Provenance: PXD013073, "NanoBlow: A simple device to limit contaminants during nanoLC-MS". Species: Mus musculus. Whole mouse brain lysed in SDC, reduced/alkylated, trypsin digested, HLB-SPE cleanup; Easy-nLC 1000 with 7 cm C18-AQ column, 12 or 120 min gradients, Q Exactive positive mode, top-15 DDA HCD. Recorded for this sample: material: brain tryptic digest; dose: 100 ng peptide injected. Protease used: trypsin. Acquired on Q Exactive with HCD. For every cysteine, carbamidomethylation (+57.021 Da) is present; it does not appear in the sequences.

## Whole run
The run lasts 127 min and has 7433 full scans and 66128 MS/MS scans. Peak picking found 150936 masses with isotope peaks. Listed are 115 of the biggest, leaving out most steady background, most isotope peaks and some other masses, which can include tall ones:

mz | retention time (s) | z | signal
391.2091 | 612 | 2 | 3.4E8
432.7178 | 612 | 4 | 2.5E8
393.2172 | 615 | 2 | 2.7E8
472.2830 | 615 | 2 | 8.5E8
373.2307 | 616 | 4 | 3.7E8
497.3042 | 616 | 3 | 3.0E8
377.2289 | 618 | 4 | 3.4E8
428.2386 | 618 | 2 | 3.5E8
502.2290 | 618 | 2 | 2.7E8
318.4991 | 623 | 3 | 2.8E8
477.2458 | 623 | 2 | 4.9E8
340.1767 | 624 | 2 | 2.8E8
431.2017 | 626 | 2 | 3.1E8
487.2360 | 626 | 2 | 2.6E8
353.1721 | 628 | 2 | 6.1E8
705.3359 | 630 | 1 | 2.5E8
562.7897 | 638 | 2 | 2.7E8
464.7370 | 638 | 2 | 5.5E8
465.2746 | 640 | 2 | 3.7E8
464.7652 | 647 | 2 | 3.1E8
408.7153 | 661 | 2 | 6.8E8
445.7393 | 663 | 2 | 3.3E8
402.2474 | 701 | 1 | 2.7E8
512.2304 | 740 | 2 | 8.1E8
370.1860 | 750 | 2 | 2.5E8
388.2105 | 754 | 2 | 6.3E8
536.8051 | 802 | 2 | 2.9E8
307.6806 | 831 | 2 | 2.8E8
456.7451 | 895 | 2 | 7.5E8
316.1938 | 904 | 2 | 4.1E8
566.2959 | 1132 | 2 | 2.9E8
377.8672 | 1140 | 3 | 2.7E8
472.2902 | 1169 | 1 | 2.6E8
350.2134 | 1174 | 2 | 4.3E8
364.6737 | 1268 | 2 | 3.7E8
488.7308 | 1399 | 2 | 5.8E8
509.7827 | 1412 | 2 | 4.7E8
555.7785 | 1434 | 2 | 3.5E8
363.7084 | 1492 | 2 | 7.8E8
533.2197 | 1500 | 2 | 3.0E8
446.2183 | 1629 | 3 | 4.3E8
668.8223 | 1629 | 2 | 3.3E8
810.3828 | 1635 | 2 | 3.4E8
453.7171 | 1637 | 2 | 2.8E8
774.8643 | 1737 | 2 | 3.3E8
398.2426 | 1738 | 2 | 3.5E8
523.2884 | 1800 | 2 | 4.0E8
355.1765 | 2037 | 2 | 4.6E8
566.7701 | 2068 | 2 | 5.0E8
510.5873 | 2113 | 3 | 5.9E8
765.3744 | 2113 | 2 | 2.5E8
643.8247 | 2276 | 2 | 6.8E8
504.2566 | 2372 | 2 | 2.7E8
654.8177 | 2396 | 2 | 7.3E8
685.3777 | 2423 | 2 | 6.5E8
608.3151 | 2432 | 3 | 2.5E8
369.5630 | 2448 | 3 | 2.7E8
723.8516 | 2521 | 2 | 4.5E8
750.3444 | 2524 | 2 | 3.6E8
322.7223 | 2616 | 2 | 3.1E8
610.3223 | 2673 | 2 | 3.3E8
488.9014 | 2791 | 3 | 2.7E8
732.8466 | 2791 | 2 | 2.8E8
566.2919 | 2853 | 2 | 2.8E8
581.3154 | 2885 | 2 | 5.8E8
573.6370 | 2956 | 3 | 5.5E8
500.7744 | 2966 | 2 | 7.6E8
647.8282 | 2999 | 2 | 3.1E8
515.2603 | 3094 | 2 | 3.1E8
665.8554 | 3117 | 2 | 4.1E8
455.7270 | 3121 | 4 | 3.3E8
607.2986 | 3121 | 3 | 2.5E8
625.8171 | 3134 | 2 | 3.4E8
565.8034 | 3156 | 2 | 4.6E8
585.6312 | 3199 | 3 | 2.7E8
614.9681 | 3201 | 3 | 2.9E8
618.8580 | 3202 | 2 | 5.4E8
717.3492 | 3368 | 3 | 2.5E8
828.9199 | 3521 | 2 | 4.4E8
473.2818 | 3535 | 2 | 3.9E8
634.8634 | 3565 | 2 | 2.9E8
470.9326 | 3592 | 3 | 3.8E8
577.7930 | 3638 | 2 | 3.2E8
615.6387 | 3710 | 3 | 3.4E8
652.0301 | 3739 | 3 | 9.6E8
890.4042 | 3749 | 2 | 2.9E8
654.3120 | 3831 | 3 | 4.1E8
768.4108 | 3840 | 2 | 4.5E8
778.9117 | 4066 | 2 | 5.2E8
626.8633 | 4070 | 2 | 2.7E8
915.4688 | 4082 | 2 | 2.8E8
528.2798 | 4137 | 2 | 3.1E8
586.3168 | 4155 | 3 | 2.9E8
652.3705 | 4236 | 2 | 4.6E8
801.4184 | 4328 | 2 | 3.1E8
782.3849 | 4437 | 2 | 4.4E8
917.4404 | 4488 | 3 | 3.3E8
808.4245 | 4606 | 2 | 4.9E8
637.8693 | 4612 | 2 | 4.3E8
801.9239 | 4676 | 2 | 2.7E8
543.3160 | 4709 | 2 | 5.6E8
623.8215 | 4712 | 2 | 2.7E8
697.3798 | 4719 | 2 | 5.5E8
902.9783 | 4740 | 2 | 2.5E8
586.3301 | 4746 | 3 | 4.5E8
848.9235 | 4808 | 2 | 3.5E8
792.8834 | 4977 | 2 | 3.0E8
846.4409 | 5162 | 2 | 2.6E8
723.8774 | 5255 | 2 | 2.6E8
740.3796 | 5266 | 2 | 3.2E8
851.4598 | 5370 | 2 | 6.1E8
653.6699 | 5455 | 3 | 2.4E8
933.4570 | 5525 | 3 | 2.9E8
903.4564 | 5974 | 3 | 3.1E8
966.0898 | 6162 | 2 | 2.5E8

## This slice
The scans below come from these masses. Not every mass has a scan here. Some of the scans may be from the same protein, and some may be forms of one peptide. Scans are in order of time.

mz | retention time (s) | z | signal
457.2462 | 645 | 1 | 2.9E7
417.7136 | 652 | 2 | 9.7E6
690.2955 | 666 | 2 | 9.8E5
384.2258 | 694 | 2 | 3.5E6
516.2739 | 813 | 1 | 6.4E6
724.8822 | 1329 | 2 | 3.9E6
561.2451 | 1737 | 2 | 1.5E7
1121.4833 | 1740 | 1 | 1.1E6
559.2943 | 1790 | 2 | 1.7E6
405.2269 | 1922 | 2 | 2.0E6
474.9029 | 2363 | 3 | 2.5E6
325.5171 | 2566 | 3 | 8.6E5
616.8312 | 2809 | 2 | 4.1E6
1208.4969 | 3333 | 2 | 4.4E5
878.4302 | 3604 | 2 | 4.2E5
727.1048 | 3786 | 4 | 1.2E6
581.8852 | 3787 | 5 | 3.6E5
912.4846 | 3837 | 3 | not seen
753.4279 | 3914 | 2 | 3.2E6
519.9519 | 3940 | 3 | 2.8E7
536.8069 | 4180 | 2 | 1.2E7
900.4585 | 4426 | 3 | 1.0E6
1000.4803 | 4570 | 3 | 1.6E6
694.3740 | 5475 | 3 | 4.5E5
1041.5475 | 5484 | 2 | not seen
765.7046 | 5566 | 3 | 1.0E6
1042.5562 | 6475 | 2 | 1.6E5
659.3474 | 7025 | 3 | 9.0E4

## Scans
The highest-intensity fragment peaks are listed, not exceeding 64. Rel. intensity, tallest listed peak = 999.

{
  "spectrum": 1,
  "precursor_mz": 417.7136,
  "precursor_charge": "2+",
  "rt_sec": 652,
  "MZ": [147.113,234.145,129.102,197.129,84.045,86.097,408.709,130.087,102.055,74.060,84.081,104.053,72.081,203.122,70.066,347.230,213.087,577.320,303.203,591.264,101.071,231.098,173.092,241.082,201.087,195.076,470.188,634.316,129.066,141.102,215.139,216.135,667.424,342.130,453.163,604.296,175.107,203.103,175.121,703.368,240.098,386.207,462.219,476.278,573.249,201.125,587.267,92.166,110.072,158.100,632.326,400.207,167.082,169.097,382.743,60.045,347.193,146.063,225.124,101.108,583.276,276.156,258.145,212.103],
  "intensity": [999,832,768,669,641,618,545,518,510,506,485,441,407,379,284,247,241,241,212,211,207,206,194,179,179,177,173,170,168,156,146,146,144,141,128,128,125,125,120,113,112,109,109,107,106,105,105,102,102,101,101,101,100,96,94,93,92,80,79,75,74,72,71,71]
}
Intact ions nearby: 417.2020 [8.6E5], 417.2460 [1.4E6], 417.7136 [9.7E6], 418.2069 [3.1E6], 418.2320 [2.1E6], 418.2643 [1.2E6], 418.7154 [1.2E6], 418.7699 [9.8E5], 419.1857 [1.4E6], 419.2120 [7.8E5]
Matches: {"QETEISK": "99%"}
From: Adaptin ear-binding coat-associated protein 1 (Necap1, Q9CR95)
Ion assignments:
m/z 60.045: immonium S
m/z 74.060: immonium T
m/z 84.045: immonium E-H2O
m/z 84.081: immonium K-NH3
m/z 86.097: immonium L/I
m/z 101.071: a(1)+
m/z 101.108: immonium K
m/z 102.055: immonium E
m/z 129.102: y(1)-H2O+
m/z 130.087: y(1)-NH3+
m/z 147.113: y(1)+
m/z 216.135: y(2)-H2O+
m/z 234.145: y(2)+
m/z 240.098: b(2)-H2O+
m/z 241.082: b(2)-NH3+
m/z 342.130: b(3)-NH3+
m/z 347.230: y(3)+
m/z 408.709: parent-H2O++
m/z 470.188: b(4)-H2O+
m/z 577.320: y(5)+
m/z 583.276: b(5)-H2O+

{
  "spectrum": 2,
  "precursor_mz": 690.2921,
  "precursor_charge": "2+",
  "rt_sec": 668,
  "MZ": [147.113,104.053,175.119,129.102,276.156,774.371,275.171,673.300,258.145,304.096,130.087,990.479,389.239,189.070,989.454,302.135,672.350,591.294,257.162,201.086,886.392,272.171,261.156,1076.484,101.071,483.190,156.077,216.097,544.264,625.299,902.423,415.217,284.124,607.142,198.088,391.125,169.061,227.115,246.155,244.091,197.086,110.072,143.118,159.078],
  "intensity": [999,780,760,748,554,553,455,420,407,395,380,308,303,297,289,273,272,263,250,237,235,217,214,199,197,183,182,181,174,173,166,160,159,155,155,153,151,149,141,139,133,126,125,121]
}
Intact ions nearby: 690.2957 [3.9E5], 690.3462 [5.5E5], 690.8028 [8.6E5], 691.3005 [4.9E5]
Matches: {"MGDSSQGDNNVQK": "90%"}
From: Ubiquitin-protein ligase E3A (Ube3a, O08759)
Ion assignments:
m/z 101.071: immonium Q
m/z 104.053: immonium M
m/z 129.102: y(1)-H2O+
m/z 130.087: y(1)-NH3+
m/z 147.113: y(1)+
m/z 189.070: b(2)+
m/z 257.162: y(2)-H2O+
m/z 258.145: y(2)-NH3+
m/z 275.171: y(2)+
m/z 304.096: b(3)+
m/z 391.125: b(4)+
m/z 774.371: y(7)+
m/z 902.423: y(8)+
m/z 989.454: y(9)+
m/z 1076.484: y(10)+

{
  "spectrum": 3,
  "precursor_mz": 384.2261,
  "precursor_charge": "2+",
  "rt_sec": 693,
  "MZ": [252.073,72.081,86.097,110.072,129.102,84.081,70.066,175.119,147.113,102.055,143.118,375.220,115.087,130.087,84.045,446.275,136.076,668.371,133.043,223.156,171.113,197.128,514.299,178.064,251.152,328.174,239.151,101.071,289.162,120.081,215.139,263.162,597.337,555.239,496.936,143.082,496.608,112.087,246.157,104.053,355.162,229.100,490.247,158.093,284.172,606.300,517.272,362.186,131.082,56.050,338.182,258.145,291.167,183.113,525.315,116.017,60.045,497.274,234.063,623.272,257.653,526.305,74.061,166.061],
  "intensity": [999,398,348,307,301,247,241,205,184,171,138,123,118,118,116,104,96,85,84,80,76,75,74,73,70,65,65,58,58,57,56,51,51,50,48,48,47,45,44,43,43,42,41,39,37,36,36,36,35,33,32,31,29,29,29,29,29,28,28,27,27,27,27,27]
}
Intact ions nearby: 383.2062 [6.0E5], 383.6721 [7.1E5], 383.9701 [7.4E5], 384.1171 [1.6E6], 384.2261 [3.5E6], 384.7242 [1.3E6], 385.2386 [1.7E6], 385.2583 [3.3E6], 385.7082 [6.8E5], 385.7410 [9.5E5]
Matches: {"VAEALHK": "95%"}
From: Putative monooxygenase p33MONOX (P33monox, Q9DBN4)
Ion assignments:
m/z 72.081: immonium V
m/z 84.045: immonium E-H2O
m/z 84.081: immonium K-NH3
m/z 86.097: immonium L/I
m/z 102.055: immonium E
m/z 110.072: immonium H
m/z 129.102: y(1)-H2O+
m/z 130.087: y(1)-NH3+
m/z 143.118: a(2)+
m/z 147.113: y(1)+
m/z 171.113: b(2)+
m/z 284.172: y(2)+
m/z 375.220: parent-H2O++
m/z 597.337: y(5)+
m/z 668.371: y(6)+

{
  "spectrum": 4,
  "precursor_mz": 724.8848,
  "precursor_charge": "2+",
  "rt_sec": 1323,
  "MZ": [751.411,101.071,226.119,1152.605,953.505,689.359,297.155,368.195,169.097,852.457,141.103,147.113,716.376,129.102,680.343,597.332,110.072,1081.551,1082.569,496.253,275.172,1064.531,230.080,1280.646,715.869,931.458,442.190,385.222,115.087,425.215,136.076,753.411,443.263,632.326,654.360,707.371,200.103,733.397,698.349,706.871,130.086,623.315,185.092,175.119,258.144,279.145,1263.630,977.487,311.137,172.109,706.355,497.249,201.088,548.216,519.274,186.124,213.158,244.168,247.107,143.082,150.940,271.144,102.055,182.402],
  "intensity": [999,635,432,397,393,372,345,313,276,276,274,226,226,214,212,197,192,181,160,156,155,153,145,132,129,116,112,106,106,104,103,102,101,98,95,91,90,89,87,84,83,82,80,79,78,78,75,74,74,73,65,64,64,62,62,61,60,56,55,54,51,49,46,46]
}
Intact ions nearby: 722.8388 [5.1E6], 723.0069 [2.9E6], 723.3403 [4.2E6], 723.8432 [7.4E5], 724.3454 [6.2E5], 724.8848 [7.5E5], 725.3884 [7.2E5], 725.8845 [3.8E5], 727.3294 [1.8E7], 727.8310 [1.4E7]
Matches: {"APQAQTTPGPGPAGAK": "90%"}
Ion assignments:
m/z 101.071: immonium Q
m/z 129.102: y(1)-H2O+
m/z 130.086: y(1)-NH3+
m/z 141.103: a(2)+
m/z 147.113: y(1)+
m/z 169.097: b(2)+
m/z 172.109: QA-CO internal
m/z 200.103: QA internal
m/z 226.119: PQ internal
m/z 258.144: y(3)-NH3+
m/z 275.172: y(3)+
m/z 279.145: b(3)-H2O+
m/z 297.155: b(3)+
m/z 368.195: b(4)+
m/z 425.215: PQAQ internal
m/z 443.263: y(5)+
m/z 496.253: b(5)+
m/z 597.332: y(7)+
m/z 632.326: y(14)-NH3++
m/z 654.360: y(8)+
m/z 680.343: b(7)-H2O+
m/z 689.359: y(15)++
m/z 698.349: b(7)+
m/z 715.869: parent-H2O++
m/z 716.376: parent-NH3++
m/z 751.411: y(9)+
m/z 852.457: y(10)+
m/z 931.458: b(10)-H2O+
m/z 953.505: y(11)+
m/z 1064.531: y(12)-NH3+
m/z 1081.551: y(12)+
m/z 1152.605: y(13)+
m/z 1263.630: y(14)-NH3+
m/z 1280.646: y(14)+

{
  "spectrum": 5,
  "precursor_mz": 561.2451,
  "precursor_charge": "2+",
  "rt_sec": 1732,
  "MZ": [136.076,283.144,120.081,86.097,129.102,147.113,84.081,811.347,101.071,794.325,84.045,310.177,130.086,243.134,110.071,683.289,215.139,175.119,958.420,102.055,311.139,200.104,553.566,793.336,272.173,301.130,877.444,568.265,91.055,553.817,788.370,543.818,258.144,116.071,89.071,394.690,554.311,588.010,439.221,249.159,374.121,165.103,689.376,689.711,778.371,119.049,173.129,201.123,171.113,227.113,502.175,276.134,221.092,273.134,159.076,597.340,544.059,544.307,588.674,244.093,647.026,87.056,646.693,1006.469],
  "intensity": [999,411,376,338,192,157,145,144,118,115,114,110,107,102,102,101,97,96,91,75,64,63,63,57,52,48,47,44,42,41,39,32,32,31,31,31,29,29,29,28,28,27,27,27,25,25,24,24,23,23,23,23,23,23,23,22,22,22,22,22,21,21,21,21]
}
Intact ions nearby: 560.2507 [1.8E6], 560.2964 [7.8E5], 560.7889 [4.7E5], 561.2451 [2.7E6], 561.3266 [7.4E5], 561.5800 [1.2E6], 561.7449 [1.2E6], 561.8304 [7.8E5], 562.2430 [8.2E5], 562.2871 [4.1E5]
Matches: {"YFQDEEYK": "99%"}
From: Synaptic vesicle glycoprotein 2B (Sv2b, Q8BG39)
Ion assignments:
m/z 84.045: immonium E-H2O
m/z 84.081: immonium K-NH3
m/z 101.071: immonium Q
m/z 102.055: immonium E
m/z 120.081: immonium F
m/z 129.102: y(1)-H2O+
m/z 130.086: y(1)-NH3+
m/z 136.076: immonium Y
m/z 147.113: y(1)+
m/z 244.093: QD internal
m/z 276.134: FQ internal
m/z 283.144: a(2)+
m/z 310.177: y(2)+
m/z 311.139: b(2)+
m/z 374.121: DEE internal
m/z 439.221: y(3)+
m/z 502.175: QDEE internal
m/z 568.265: y(4)+
m/z 683.289: y(5)+
m/z 793.336: y(6)-H2O+
m/z 794.325: y(6)-NH3+
m/z 811.347: y(6)+
m/z 958.420: y(7)+

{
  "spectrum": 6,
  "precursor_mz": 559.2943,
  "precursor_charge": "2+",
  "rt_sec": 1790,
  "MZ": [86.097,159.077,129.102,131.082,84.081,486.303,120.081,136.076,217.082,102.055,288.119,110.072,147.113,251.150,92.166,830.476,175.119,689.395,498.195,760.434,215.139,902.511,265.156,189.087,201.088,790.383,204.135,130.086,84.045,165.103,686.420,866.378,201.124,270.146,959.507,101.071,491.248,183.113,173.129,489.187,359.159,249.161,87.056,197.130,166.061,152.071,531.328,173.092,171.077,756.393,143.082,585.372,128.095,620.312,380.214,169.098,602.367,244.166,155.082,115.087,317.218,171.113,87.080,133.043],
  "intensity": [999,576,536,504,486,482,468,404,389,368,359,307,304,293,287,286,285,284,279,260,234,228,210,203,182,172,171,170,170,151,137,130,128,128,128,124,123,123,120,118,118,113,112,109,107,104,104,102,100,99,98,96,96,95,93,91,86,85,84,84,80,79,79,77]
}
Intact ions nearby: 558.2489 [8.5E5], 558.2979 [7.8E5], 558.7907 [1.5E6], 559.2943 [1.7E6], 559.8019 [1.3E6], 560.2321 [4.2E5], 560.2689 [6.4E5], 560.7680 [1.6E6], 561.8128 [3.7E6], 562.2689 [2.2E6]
Matches: {"SAEGSTVPLTR": "99%"}
From: WD repeat and FYVE domain-containing protein 3 (Wdfy3, Q6VNB8)
Ion assignments:
m/z 84.045: immonium E-H2O
m/z 86.097: immonium L/I
m/z 102.055: immonium E
m/z 131.082: a(2)+
m/z 159.077: b(2)+
m/z 175.119: y(1)+
m/z 288.119: b(3)+
m/z 486.303: y(4)+
m/z 585.372: y(5)+
m/z 686.420: y(6)+
m/z 830.476: y(8)+
m/z 959.507: y(9)+

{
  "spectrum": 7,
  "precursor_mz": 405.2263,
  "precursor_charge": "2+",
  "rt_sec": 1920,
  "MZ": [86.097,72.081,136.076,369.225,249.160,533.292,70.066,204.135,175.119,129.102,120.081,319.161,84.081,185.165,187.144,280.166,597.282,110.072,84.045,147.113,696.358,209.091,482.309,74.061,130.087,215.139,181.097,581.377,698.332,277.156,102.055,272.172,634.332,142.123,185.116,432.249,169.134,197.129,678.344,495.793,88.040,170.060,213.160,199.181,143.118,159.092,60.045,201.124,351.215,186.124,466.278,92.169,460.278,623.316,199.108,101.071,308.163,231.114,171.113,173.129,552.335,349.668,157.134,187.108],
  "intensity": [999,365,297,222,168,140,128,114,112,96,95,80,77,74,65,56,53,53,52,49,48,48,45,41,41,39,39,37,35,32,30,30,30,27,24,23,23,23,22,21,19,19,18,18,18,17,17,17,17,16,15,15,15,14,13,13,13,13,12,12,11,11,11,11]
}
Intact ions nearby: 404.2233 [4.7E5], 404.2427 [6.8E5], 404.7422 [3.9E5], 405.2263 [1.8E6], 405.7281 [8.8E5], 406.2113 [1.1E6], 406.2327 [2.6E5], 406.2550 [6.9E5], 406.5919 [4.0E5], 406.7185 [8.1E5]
Matches: {"LYTLDGK": "99%"}
From: Serine/threonine-protein kinase DCLK1 (Dclk1, Q9JLM8) (or a close relative)
Ion assignments:
m/z 74.061: immonium T
m/z 84.081: immonium K-NH3
m/z 86.097: immonium L/I
m/z 88.040: immonium D
m/z 129.102: y(1)-H2O+
m/z 130.087: y(1)-NH3+
m/z 136.076: immonium Y
m/z 147.113: y(1)+
m/z 186.124: y(2)-H2O+
m/z 187.108: y(2)-NH3+
m/z 187.144: TL-CO internal
m/z 197.129: TL-H2O internal
m/z 204.135: y(2)+
m/z 215.139: TL internal
m/z 249.160: a(2)+
m/z 277.156: b(2)+
m/z 319.161: y(3)+
m/z 432.249: y(4)+
m/z 533.292: y(5)+
m/z 678.344: y(6)-H2O+
m/z 696.358: y(6)+

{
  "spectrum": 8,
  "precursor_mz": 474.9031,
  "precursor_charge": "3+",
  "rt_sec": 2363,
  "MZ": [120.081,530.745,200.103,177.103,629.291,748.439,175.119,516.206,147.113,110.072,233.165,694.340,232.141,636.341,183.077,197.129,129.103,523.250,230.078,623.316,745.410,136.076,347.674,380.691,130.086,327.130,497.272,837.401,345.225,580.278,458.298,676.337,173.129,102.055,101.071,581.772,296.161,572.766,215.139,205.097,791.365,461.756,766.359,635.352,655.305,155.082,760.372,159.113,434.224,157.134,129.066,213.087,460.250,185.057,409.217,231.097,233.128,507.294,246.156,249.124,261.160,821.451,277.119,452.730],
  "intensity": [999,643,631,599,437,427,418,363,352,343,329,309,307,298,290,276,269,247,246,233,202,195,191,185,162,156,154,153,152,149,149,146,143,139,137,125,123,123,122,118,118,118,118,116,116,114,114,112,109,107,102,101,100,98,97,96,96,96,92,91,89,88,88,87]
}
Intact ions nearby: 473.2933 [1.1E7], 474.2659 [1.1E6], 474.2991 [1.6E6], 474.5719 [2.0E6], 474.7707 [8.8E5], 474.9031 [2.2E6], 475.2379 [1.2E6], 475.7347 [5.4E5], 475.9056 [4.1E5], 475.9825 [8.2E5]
Matches: {"LFEELDSNKDGR": "99%"}
From: Mitochondrial adenyl nucleotide antiporter SLC25A23 (Slc25a23, Q6GQS1)
Ion assignments:
m/z 102.055: immonium E
m/z 120.081: immonium F
m/z 175.119: y(1)+
m/z 232.141: y(2)+
m/z 233.165: a(2)+
m/z 261.160: b(2)+
m/z 452.730: y(8)++
m/z 572.766: y(10)-H2O++
m/z 581.772: y(10)++
m/z 655.305: y(11)++
m/z 676.337: y(6)+
m/z 791.365: y(7)+

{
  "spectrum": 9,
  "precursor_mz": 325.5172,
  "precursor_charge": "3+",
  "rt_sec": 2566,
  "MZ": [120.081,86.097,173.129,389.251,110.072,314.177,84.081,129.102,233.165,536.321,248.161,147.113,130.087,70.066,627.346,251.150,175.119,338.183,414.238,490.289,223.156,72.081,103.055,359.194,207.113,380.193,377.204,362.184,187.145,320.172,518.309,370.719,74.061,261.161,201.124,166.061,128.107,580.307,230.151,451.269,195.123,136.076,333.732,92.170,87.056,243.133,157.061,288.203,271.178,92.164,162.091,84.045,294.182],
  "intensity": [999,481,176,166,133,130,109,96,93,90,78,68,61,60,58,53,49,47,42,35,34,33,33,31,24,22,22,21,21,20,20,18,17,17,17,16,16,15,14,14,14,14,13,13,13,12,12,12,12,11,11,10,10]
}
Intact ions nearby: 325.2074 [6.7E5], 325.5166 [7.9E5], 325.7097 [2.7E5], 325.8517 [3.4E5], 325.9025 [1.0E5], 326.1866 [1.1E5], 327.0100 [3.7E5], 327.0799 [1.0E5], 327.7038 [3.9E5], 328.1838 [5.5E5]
Matches: {"FSIHIETK": "99%"}
From: Cytoplasmic phosphatidylinositol transfer protein 1 (Pitpnc1, Q8K4R4)
Ion assignments:
m/z 74.061: y(1)++
m/z 84.045: immonium E-H2O
m/z 84.081: immonium K-NH3
m/z 86.097: immonium L/I
m/z 110.072: immonium H
m/z 120.081: immonium F
m/z 129.102: y(1)-H2O+
m/z 130.087: y(1)-NH3+
m/z 147.113: y(1)+
m/z 173.129: SI-CO internal
m/z 201.124: SI internal
m/z 207.113: a(2)+
m/z 223.156: IH-CO internal
m/z 230.151: y(2)-H2O+
m/z 243.133: b(4)++
m/z 248.161: y(2)+
m/z 251.150: IH internal
m/z 314.177: y(5)++
m/z 320.172: SIH-H2O internal
m/z 338.183: SIH internal
m/z 359.194: y(3)-H2O+
m/z 362.184: HIE-H2O internal
m/z 370.719: y(6)++
m/z 377.204: y(3)+
m/z 380.193: HIE internal
m/z 414.238: y(7)++
m/z 451.269: SIHI internal
m/z 490.289: y(4)+
m/z 627.346: y(5)+

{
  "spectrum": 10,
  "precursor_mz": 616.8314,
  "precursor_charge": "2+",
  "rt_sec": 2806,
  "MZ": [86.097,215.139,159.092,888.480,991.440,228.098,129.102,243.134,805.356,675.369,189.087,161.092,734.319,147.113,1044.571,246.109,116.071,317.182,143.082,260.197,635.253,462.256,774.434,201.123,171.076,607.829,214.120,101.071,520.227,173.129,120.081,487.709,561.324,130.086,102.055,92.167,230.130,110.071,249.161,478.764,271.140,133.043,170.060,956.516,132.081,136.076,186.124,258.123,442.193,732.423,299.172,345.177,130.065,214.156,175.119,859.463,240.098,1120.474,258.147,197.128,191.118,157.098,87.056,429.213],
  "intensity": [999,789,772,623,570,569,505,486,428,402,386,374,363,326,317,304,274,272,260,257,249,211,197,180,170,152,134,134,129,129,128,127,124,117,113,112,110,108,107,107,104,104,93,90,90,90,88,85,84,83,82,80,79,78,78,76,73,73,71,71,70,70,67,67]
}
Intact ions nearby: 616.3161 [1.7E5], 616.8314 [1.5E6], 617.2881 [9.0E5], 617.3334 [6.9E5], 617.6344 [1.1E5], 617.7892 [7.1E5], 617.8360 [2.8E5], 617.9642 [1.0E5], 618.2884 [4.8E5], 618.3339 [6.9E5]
Matches: {"STGVNVNVSDLK": "99%"}
From: Lysophospholipase D GDPD1 (Gdpd1, Q9CRY7)
Ion assignments:
m/z 86.097: immonium L/I
m/z 87.056: immonium N
m/z 129.102: y(1)-H2O+
m/z 130.086: y(1)-NH3+
m/z 147.113: y(1)+
m/z 157.098: GV internal
m/z 161.092: a(2)+
m/z 171.076: b(2)-H2O+
m/z 186.124: VN-CO internal
m/z 189.087: b(2)+
m/z 214.120: VN internal
m/z 228.098: b(3)-H2O+
m/z 246.109: b(3)+
m/z 258.147: TGV internal
m/z 260.197: y(2)+
m/z 271.140: GVN internal
m/z 317.182: a(4)+
m/z 345.177: b(4)+
m/z 442.193: b(5)-NH3+
m/z 462.256: y(4)+
m/z 561.324: y(5)+
m/z 607.829: parent-H2O++
m/z 675.369: y(6)+
m/z 774.434: y(7)+
m/z 888.480: y(8)+
m/z 1044.571: y(10)+
Looks chimeric with: LEWAVDDEEK, charge 2, m/z 617.29; its peaks: b(2)+ 243.134, b(3)+ 429.213, y(4)+ 520.227, y(5)+ 635.253, y(6)+ 734.319, y(7)+ 805.356, y(8)+ 991.440, y(9)+ 1120.474

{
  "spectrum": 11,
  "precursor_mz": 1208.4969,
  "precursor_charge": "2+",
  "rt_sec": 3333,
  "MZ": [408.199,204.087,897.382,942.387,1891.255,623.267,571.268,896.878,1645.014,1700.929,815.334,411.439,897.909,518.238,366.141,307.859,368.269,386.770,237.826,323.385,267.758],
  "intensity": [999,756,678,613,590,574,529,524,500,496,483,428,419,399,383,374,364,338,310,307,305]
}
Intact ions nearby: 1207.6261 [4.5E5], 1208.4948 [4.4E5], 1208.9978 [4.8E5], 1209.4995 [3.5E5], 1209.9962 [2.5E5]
Matches: {"GGGVHYEDACGELEFGDDETMK": "60%", "none of these": "40%"}
From: Sodium/calcium exchanger 2 (Slc8a2, Q8K596), if the peptide is right
Ion assignments:
m/z 408.199: b(5)+
m/z 571.268: b(6)+
m/z 623.267: y(5)+
m/z 815.334: b(8)+
m/z 942.387: y(8)+

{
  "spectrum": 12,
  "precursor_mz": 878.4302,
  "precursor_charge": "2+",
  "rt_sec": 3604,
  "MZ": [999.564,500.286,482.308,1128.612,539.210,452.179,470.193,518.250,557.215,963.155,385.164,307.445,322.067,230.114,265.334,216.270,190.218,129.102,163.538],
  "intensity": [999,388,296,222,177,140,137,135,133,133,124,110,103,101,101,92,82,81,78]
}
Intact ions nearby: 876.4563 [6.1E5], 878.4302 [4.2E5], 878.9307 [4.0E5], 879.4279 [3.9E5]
Matches: {"[Gln->pyro-Glu]-QETQSAEPPPPEPPRI": "90%"}
From: CD99 antigen-like protein 2 (Cd99l2, Q8BIF0)
Ion assignments:
m/z 230.114: TQ internal
m/z 452.179: b(4)-H2O+
m/z 470.193: b(4)+
m/z 482.308: y(4)+
m/z 500.286: y(9)++
m/z 539.210: b(5)-H2O+
m/z 557.215: b(5)+
m/z 999.564: y(9)+
m/z 1128.612: y(10)+

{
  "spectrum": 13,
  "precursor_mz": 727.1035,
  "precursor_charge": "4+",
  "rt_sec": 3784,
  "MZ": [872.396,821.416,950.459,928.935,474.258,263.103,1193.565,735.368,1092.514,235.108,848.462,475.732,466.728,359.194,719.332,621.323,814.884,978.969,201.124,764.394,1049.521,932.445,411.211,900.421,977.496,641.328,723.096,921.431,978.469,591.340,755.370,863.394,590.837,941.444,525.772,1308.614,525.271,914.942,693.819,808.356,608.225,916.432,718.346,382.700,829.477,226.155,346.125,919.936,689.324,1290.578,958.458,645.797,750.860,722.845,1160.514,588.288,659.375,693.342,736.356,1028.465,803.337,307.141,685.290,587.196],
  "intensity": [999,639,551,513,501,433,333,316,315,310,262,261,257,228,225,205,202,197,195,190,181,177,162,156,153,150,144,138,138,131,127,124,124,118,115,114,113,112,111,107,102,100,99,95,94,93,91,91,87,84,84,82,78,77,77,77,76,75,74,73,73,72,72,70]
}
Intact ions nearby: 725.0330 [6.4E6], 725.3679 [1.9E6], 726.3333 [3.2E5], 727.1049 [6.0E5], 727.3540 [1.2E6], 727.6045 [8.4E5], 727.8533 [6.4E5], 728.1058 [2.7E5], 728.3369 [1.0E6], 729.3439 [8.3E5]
Matches: {"KPSAGEAGGWSDKDLEDIVEGGGYKPDK": "90%"}
From: CD99 antigen-like protein 2 (Cd99l2, Q8BIF0)
Ion assignments:
m/z 226.155: b(2)+
m/z 359.194: y(3)+
m/z 382.700: y(7)++
m/z 411.211: y(8)++
m/z 466.728: y(9)-H2O++
m/z 475.732: y(9)++
m/z 525.271: y(10)++
m/z 525.772: y(10)++ isotope
m/z 641.328: b(7)+
m/z 693.819: b(14)++
m/z 722.845: parent-NH3++++
m/z 723.096: parent-NH3++++ isotope
m/z 755.370: b(9)+
m/z 764.394: y(7)+
m/z 814.884: b(16)++
m/z 821.416: y(8)+
m/z 863.394: b(17)-H2O++
m/z 872.396: b(17)++
m/z 919.936: b(18)-H2O++
m/z 928.935: b(18)++
m/z 932.445: y(9)-H2O+
m/z 941.444: b(10)+
m/z 950.459: y(9)+
m/z 978.469: b(19)++
m/z 978.969: b(19)++ isotope
m/z 1049.521: y(10)+

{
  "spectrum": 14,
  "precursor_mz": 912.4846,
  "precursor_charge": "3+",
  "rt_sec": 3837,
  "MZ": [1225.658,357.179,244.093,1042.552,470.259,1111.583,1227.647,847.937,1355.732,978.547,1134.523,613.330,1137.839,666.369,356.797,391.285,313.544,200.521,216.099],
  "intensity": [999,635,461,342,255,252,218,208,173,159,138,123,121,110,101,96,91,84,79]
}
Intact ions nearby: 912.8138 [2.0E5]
Matches: {"LGDAILSVNGTDLRQATHDQ[Deamidated]AVQALK": "20%", "LGDAILSVNGTDLRQATHDQAVQ[Deamidated]ALK": "20%", "LGDAILSVN[Deamidated]GTDLRQATHDQAVQALK": "15%", "DQLVAQDVTAKNAIQQIHKEMAQR": "5%", "none of these": "40%"}
From: Beta-2-syntrophin (Sntb2, Q61235), if the peptide is right
Ion assignments for the first candidate:
m/z 244.093: GDA internal
m/z 357.179: b(4)+
m/z 470.259: b(5)+
m/z 847.937: y(15)++
m/z 1111.583: y(10)+
m/z 1225.658: y(23)++

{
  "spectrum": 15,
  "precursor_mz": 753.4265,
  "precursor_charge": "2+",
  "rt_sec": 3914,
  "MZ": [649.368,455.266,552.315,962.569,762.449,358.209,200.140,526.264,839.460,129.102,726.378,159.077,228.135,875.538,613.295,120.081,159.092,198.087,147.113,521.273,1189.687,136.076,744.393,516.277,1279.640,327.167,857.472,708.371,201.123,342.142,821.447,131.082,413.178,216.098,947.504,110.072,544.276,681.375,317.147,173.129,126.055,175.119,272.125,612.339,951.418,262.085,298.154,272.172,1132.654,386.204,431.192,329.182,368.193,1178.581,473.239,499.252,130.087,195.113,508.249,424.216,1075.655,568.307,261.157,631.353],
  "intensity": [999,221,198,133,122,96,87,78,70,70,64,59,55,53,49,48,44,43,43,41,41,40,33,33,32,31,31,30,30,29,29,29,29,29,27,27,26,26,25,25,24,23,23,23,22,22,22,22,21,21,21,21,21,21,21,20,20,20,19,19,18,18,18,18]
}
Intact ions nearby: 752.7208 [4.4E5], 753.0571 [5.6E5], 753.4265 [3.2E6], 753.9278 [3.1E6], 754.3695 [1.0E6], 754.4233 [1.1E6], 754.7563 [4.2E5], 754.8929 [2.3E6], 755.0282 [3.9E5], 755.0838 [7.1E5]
Matches: {"ASGTGGLSLLPPPPGGK": "99%"}
From: Adaptin ear-binding coat-associated protein 1 (Necap1, Q9CR95)
Ion assignments:
m/z 129.102: y(1)-H2O+
m/z 130.087: y(1)-NH3+
m/z 131.082: a(2)+
m/z 147.113: y(1)+
m/z 159.077: b(2)+
m/z 173.129: LS-CO internal
m/z 195.113: PP internal
m/z 198.087: b(3)-H2O+
m/z 201.123: LS internal
m/z 216.098: b(3)+
m/z 228.135: GGL internal
m/z 261.157: y(3)+
m/z 317.147: b(4)+
m/z 329.182: TGGL internal
m/z 358.209: y(4)+
m/z 413.178: b(6)-H2O+
m/z 431.192: b(6)+
m/z 455.266: y(5)+
m/z 516.277: a(7)+
m/z 526.264: b(7)-H2O+
m/z 544.276: b(7)+
m/z 552.315: y(6)+
m/z 613.295: b(8)-H2O+
m/z 649.368: y(7)+
m/z 726.378: b(9)-H2O+
m/z 744.393: b(9)+
m/z 762.449: y(8)+
m/z 839.460: b(10)-H2O+
m/z 857.472: b(10)+
m/z 875.538: y(9)+
m/z 962.569: y(10)+
m/z 1075.655: y(11)+
m/z 1189.687: y(13)+

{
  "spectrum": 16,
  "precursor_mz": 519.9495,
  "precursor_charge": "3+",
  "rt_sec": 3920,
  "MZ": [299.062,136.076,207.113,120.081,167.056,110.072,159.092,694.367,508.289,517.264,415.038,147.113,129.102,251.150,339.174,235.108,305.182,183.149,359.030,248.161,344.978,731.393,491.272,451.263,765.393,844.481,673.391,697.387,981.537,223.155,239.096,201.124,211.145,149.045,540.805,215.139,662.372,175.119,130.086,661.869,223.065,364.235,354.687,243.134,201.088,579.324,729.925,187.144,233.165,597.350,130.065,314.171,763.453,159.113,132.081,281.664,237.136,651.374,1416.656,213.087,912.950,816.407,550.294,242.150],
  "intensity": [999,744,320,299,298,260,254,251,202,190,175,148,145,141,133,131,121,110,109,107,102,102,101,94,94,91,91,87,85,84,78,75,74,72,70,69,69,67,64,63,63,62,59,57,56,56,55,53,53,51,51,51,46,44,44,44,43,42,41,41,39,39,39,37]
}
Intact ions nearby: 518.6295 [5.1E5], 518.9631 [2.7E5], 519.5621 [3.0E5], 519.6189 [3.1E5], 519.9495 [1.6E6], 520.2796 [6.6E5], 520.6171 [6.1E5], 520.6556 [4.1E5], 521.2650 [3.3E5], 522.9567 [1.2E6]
Matches: {"HILSQEGVWGLYR": "98%"}
From: Mitochondrial adenyl nucleotide antiporter SLC25A23 (Slc25a23, Q6GQS1)
Ion assignments:
m/z 110.072: immonium H
m/z 136.076: immonium Y
m/z 159.092: immonium W
m/z 175.119: y(1)+
m/z 223.155: a(2)+
m/z 251.150: b(2)+
m/z 339.174: y(5)-NH3++
m/z 354.687: b(6)++
m/z 364.235: b(3)+
m/z 451.263: b(4)+
m/z 508.289: y(4)+
m/z 517.264: b(9)-NH3++
m/z 579.324: b(5)+
m/z 694.367: y(5)+
m/z 765.393: b(7)+

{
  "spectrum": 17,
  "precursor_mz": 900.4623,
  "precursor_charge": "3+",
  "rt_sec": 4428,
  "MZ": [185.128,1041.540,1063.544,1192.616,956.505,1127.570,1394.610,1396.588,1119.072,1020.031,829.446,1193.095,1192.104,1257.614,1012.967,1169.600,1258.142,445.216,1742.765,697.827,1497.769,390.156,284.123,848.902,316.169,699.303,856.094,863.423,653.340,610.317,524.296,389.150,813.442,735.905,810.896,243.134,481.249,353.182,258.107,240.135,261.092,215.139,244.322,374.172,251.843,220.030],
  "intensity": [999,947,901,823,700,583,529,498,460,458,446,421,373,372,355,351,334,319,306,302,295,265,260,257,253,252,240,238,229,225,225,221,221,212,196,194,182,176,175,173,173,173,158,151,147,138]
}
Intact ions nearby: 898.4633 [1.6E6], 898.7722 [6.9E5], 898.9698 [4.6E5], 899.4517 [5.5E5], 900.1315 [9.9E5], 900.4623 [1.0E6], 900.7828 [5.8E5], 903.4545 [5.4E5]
Matches: {"AIMEQSGAWVQLSQKPDGINLQER picked at isotope +1": "90%"}
From: RNA-binding protein Nova-1 (Nova1, Q9JKN6)
Ion assignments:
m/z 185.128: b(2)+
m/z 258.107: EQ internal
m/z 261.092: ME internal
m/z 316.169: b(3)+
m/z 374.172: IME internal
m/z 389.150: MEQ internal
m/z 445.216: b(4)+
m/z 610.317: PDGINL internal
m/z 699.303: b(7)-H2O+
m/z 813.442: y(14)++
m/z 829.446: y(7)+
m/z 1020.031: y(18)++
m/z 1041.540: y(9)+
m/z 1063.544: y(19)++
m/z 1119.072: y(20)-NH3++
m/z 1127.570: y(20)++
m/z 1192.104: y(21)++
m/z 1192.616: y(21)++ isotope
m/z 1257.614: y(22)++

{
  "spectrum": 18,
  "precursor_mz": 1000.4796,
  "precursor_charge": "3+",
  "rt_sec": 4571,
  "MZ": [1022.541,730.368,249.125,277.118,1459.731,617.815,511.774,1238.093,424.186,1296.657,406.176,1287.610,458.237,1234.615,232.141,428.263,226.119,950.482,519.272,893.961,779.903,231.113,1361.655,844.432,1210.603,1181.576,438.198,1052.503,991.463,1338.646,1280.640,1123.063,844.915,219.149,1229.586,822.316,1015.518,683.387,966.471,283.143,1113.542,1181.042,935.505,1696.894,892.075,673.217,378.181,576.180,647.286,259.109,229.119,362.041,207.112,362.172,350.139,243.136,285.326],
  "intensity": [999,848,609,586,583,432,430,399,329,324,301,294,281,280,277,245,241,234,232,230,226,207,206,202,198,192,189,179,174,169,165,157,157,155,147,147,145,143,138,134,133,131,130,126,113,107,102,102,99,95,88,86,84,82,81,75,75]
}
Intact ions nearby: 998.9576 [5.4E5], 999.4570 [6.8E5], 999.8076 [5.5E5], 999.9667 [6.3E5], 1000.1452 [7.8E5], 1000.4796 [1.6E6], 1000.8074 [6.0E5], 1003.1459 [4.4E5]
Matches: not identified

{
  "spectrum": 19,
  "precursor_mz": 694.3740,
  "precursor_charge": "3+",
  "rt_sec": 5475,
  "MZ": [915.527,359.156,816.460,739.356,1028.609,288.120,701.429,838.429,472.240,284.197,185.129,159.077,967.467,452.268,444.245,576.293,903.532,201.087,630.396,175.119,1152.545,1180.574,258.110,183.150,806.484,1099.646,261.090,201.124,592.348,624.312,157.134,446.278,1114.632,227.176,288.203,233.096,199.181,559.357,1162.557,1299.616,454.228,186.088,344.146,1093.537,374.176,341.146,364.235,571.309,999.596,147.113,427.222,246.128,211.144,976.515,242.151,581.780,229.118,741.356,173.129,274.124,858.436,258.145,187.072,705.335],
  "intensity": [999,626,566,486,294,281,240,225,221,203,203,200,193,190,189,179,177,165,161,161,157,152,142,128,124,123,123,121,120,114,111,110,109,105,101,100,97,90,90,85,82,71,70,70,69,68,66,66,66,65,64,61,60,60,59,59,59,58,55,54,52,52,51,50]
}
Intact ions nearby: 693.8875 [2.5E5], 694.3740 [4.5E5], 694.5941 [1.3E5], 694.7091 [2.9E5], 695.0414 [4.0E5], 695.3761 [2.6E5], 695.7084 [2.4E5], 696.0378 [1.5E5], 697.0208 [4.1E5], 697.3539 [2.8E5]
Matches: {"IAVIGQSLFGQEVYCQLR": "99%"}
From: Cytosolic 10-formyltetrahydrofolate dehydrogenase (Aldh1l1, Q8R0Y6)
Ion assignments:
m/z 157.134: a(2)+
m/z 175.119: y(1)+
m/z 185.129: b(2)+
m/z 284.197: b(3)+
m/z 288.203: y(2)+
m/z 576.293: y(4)+
m/z 739.356: y(5)+
m/z 838.429: y(6)+
m/z 967.467: y(7)+
m/z 1114.632: b(11)+
m/z 1152.545: y(9)+
m/z 1299.616: y(10)+
Looks chimeric with: TGEAIVDAALSALR, charge 2, m/z 693.89; its peaks: b(2)+ 159.077, b(3)+ 288.120, b(4)+ 359.156, b(5)+ 472.240, y(5)+ 559.357, b(6)+ 571.309, y(6)+ 630.396, y(7)+ 701.429, y(8)+ 816.460, y(9)+ 915.527, y(10)+ 1028.609, y(11)+ 1099.646

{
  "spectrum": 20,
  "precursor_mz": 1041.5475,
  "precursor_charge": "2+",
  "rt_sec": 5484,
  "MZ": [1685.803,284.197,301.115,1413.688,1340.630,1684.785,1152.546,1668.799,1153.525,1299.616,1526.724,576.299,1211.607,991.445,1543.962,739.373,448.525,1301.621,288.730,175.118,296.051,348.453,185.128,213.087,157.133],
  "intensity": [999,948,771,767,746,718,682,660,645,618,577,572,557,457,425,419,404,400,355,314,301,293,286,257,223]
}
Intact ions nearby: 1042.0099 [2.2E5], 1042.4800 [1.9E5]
Matches: {"IAVIGQSLFGQEVYCQLR picked at isotope +1": "50%", "IAVIGQ[Deamidated]SLFGQEVYCQLR": "30%", "none of these": "20%"}
From: Cytosolic 10-formyltetrahydrofolate dehydrogenase (Aldh1l1, Q8R0Y6), if the peptide is right
Ion assignments for the first candidate:
m/z 157.133: a(2)+
m/z 175.118: y(1)+
m/z 185.128: b(2)+
m/z 284.197: b(3)+
m/z 1152.546: y(9)+
m/z 1299.616: y(10)+

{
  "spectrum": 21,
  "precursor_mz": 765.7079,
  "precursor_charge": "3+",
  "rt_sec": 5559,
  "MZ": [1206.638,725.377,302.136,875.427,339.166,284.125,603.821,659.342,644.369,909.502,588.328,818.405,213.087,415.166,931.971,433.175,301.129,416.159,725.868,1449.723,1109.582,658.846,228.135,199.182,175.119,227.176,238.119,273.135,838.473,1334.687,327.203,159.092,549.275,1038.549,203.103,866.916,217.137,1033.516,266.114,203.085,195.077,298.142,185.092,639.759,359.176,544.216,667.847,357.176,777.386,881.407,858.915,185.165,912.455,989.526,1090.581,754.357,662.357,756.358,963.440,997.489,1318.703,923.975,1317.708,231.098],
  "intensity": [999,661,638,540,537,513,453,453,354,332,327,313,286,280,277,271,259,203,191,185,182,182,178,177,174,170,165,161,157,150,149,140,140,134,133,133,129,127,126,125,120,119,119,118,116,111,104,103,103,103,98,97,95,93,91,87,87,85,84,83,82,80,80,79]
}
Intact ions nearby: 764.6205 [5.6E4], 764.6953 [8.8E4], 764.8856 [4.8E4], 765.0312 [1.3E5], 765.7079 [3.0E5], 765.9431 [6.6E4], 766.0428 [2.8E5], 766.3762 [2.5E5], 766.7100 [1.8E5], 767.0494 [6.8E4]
Matches: {"ETAMINWDQPAEAIHNWIR": "99%"}
From: Cytosolic 10-formyltetrahydrofolate dehydrogenase (Aldh1l1, Q8R0Y6)
Ion assignments:
m/z 159.092: immonium W
m/z 175.119: y(1)+
m/z 203.085: AM internal
m/z 203.103: a(2)+
m/z 213.087: b(2)-H2O+
m/z 228.135: IN internal
m/z 231.098: b(2)+
m/z 273.135: NW-CO internal
m/z 284.125: b(3)-H2O+
m/z 298.142: PAE internal
m/z 301.129: NW internal
m/z 302.136: b(3)+
m/z 359.176: MIN internal
m/z 415.166: b(4)-H2O+
m/z 416.159: NWD internal
m/z 433.175: b(4)+
m/z 544.216: NWDQ internal
m/z 588.328: y(4)+
m/z 603.821: y(10)++
m/z 658.846: y(11)-H2O++
m/z 659.342: y(11)-NH3++
m/z 667.847: y(11)++
m/z 725.377: y(5)+
m/z 818.405: y(13)++
m/z 838.473: y(6)+
m/z 866.916: y(14)-NH3++
m/z 875.427: y(14)++
m/z 909.502: y(7)+
m/z 931.971: y(15)++
m/z 997.489: y(16)++
m/z 1038.549: y(8)+
m/z 1109.582: y(9)+
m/z 1206.638: y(10)+
m/z 1334.687: y(11)+
m/z 1449.723: y(12)+

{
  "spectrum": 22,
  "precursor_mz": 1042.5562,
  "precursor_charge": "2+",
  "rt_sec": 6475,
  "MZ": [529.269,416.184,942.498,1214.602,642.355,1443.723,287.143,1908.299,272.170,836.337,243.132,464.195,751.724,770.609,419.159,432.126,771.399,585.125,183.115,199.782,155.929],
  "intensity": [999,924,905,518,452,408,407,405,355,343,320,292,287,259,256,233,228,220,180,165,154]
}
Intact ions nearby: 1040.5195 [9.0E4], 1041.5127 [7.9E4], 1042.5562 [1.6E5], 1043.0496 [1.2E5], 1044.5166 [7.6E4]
Matches: {"[Acetyl]-MLELIEVNGTPGSQLSTPR": "90%"}
From: a variant or close relative of Serine/threonine-protein kinase DCLK1 (Dclk1, Q9JLM8)
Ion assignments:
m/z 243.132: LE internal
m/z 272.170: y(2)+
m/z 287.143: b(2)+
m/z 416.184: b(3)+
m/z 529.269: b(4)+
m/z 642.355: b(5)+
m/z 771.399: b(6)+
m/z 942.498: y(9)+
m/z 1214.602: y(12)+

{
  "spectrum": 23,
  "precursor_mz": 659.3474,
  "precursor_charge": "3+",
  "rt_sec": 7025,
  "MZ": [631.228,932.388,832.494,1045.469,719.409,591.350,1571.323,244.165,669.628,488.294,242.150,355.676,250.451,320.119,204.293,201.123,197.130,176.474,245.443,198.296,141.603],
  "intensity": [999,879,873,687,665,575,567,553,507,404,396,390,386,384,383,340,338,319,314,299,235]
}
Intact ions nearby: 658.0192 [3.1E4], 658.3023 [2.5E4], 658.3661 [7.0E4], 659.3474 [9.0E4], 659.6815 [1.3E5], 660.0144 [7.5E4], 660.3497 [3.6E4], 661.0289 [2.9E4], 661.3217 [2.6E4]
Matches: {"DACHFPGFLVLQSFLPK": "90%"}
From: WD repeat and FYVE domain-containing protein 3 (Wdfy3, Q6VNB8)
Ion assignments:
m/z 242.150: LQ internal
m/z 244.165: y(2)+
m/z 591.350: y(5)+
m/z 631.228: b(5)+
m/z 719.409: y(6)+
m/z 832.494: y(7)+
m/z 1045.469: b(9)+

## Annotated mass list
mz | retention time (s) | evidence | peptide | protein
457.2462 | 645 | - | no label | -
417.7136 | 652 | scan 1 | QETEISK | Necap1
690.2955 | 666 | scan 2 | MGDSSQGDNNVQK | Ube3a
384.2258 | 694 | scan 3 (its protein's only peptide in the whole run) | VAEALHK | P33monox (rests on one peptide)
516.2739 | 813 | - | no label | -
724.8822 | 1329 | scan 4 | APQAQTTPGPGPAGAK | -
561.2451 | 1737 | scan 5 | YFQDEEYK | Sv2b
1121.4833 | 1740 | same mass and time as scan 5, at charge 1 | YFQDEEYK | Sv2b
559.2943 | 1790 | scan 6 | SAEGSTVPLTR | Wdfy3
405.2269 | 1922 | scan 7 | LYTLDGK | Dclk1 (or a close relative)
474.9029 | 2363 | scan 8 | LFEELDSNKDGR | Slc25a23
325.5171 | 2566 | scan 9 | FSIHIETK | Pitpnc1
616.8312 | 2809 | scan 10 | STGVNVNVSDLK | Gdpd1
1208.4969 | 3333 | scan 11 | GGGVHYEDACGELEFGDDETMK (uncertain) | Slc8a2, if the peptide is right
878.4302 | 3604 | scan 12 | [Gln->pyro-Glu]-QETQSAEPPPPEPPRI | Cd99l2
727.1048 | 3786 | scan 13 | KPSAGEAGGWSDKDLEDIVEGGGYKPDK | Cd99l2
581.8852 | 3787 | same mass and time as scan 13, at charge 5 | KPSAGEAGGWSDKDLEDIVEGGGYKPDK | Cd99l2
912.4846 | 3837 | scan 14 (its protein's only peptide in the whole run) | LGDAILSVNGTDLRQATHDQ[Deamidated]AVQALK (only a guess) | Sntb2, if the peptide is right (rests on one peptide)
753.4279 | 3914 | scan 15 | ASGTGGLSLLPPPPGGK | Necap1
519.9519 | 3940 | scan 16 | HILSQEGVWGLYR | Slc25a23
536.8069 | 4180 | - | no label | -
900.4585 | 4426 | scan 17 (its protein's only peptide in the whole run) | AIMEQSGAWVQLSQKPDGINLQER picked at isotope +1 | Nova1 (rests on one peptide)
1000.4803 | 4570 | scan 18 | no label | -
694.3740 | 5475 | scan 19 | IAVIGQSLFGQEVYCQLR | Aldh1l1
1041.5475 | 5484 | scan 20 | IAVIGQSLFGQEVYCQLR picked at isotope +1 (uncertain) | Aldh1l1, if the peptide is right
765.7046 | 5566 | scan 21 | ETAMINWDQPAEAIHNWIR | Aldh1l1
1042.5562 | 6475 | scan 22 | [Acetyl]-MLELIEVNGTPGSQLSTPR | a variant or close relative of Dclk1
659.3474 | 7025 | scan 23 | DACHFPGFLVLQSFLPK | Wdfy3

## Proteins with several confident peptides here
- Scans 1 and 15: 2 peptides of Adaptin ear-binding coat-associated protein 1 (Necap1, Q9CR95). These scans cover residues 132-138 and 178-194 of its 275 residues.
- Scans 6 and 23: 2 peptides of WD repeat and FYVE domain-containing protein 3 (Wdfy3, Q6VNB8). These scans cover residues 1011-1021 and 1749-1765 of its 3508 residues.
- Scans 7 and 22: 2 peptides of Serine/threonine-protein kinase DCLK1 (Dclk1, Q9JLM8) or of its close relatives.
- Scans 8 and 16: 2 peptides of Mitochondrial adenyl nucleotide antiporter SLC25A23 (Slc25a23, Q6GQS1). These scans cover residues 17-28 and 423-435 of its 467 residues.
- Scans 12 and 13: 2 peptides of CD99 antigen-like protein 2 (Cd99l2, Q8BIF0). These scans cover residues 112-139 and 222-237 of its 237 residues.
- Scans 19 and 21: 2 peptides of Cytosolic 10-formyltetrahydrofolate dehydrogenase (Aldh1l1, Q8R0Y6). These scans cover residues 3-20 and 207-225 of its 902 residues. Scan 20 may belong here too.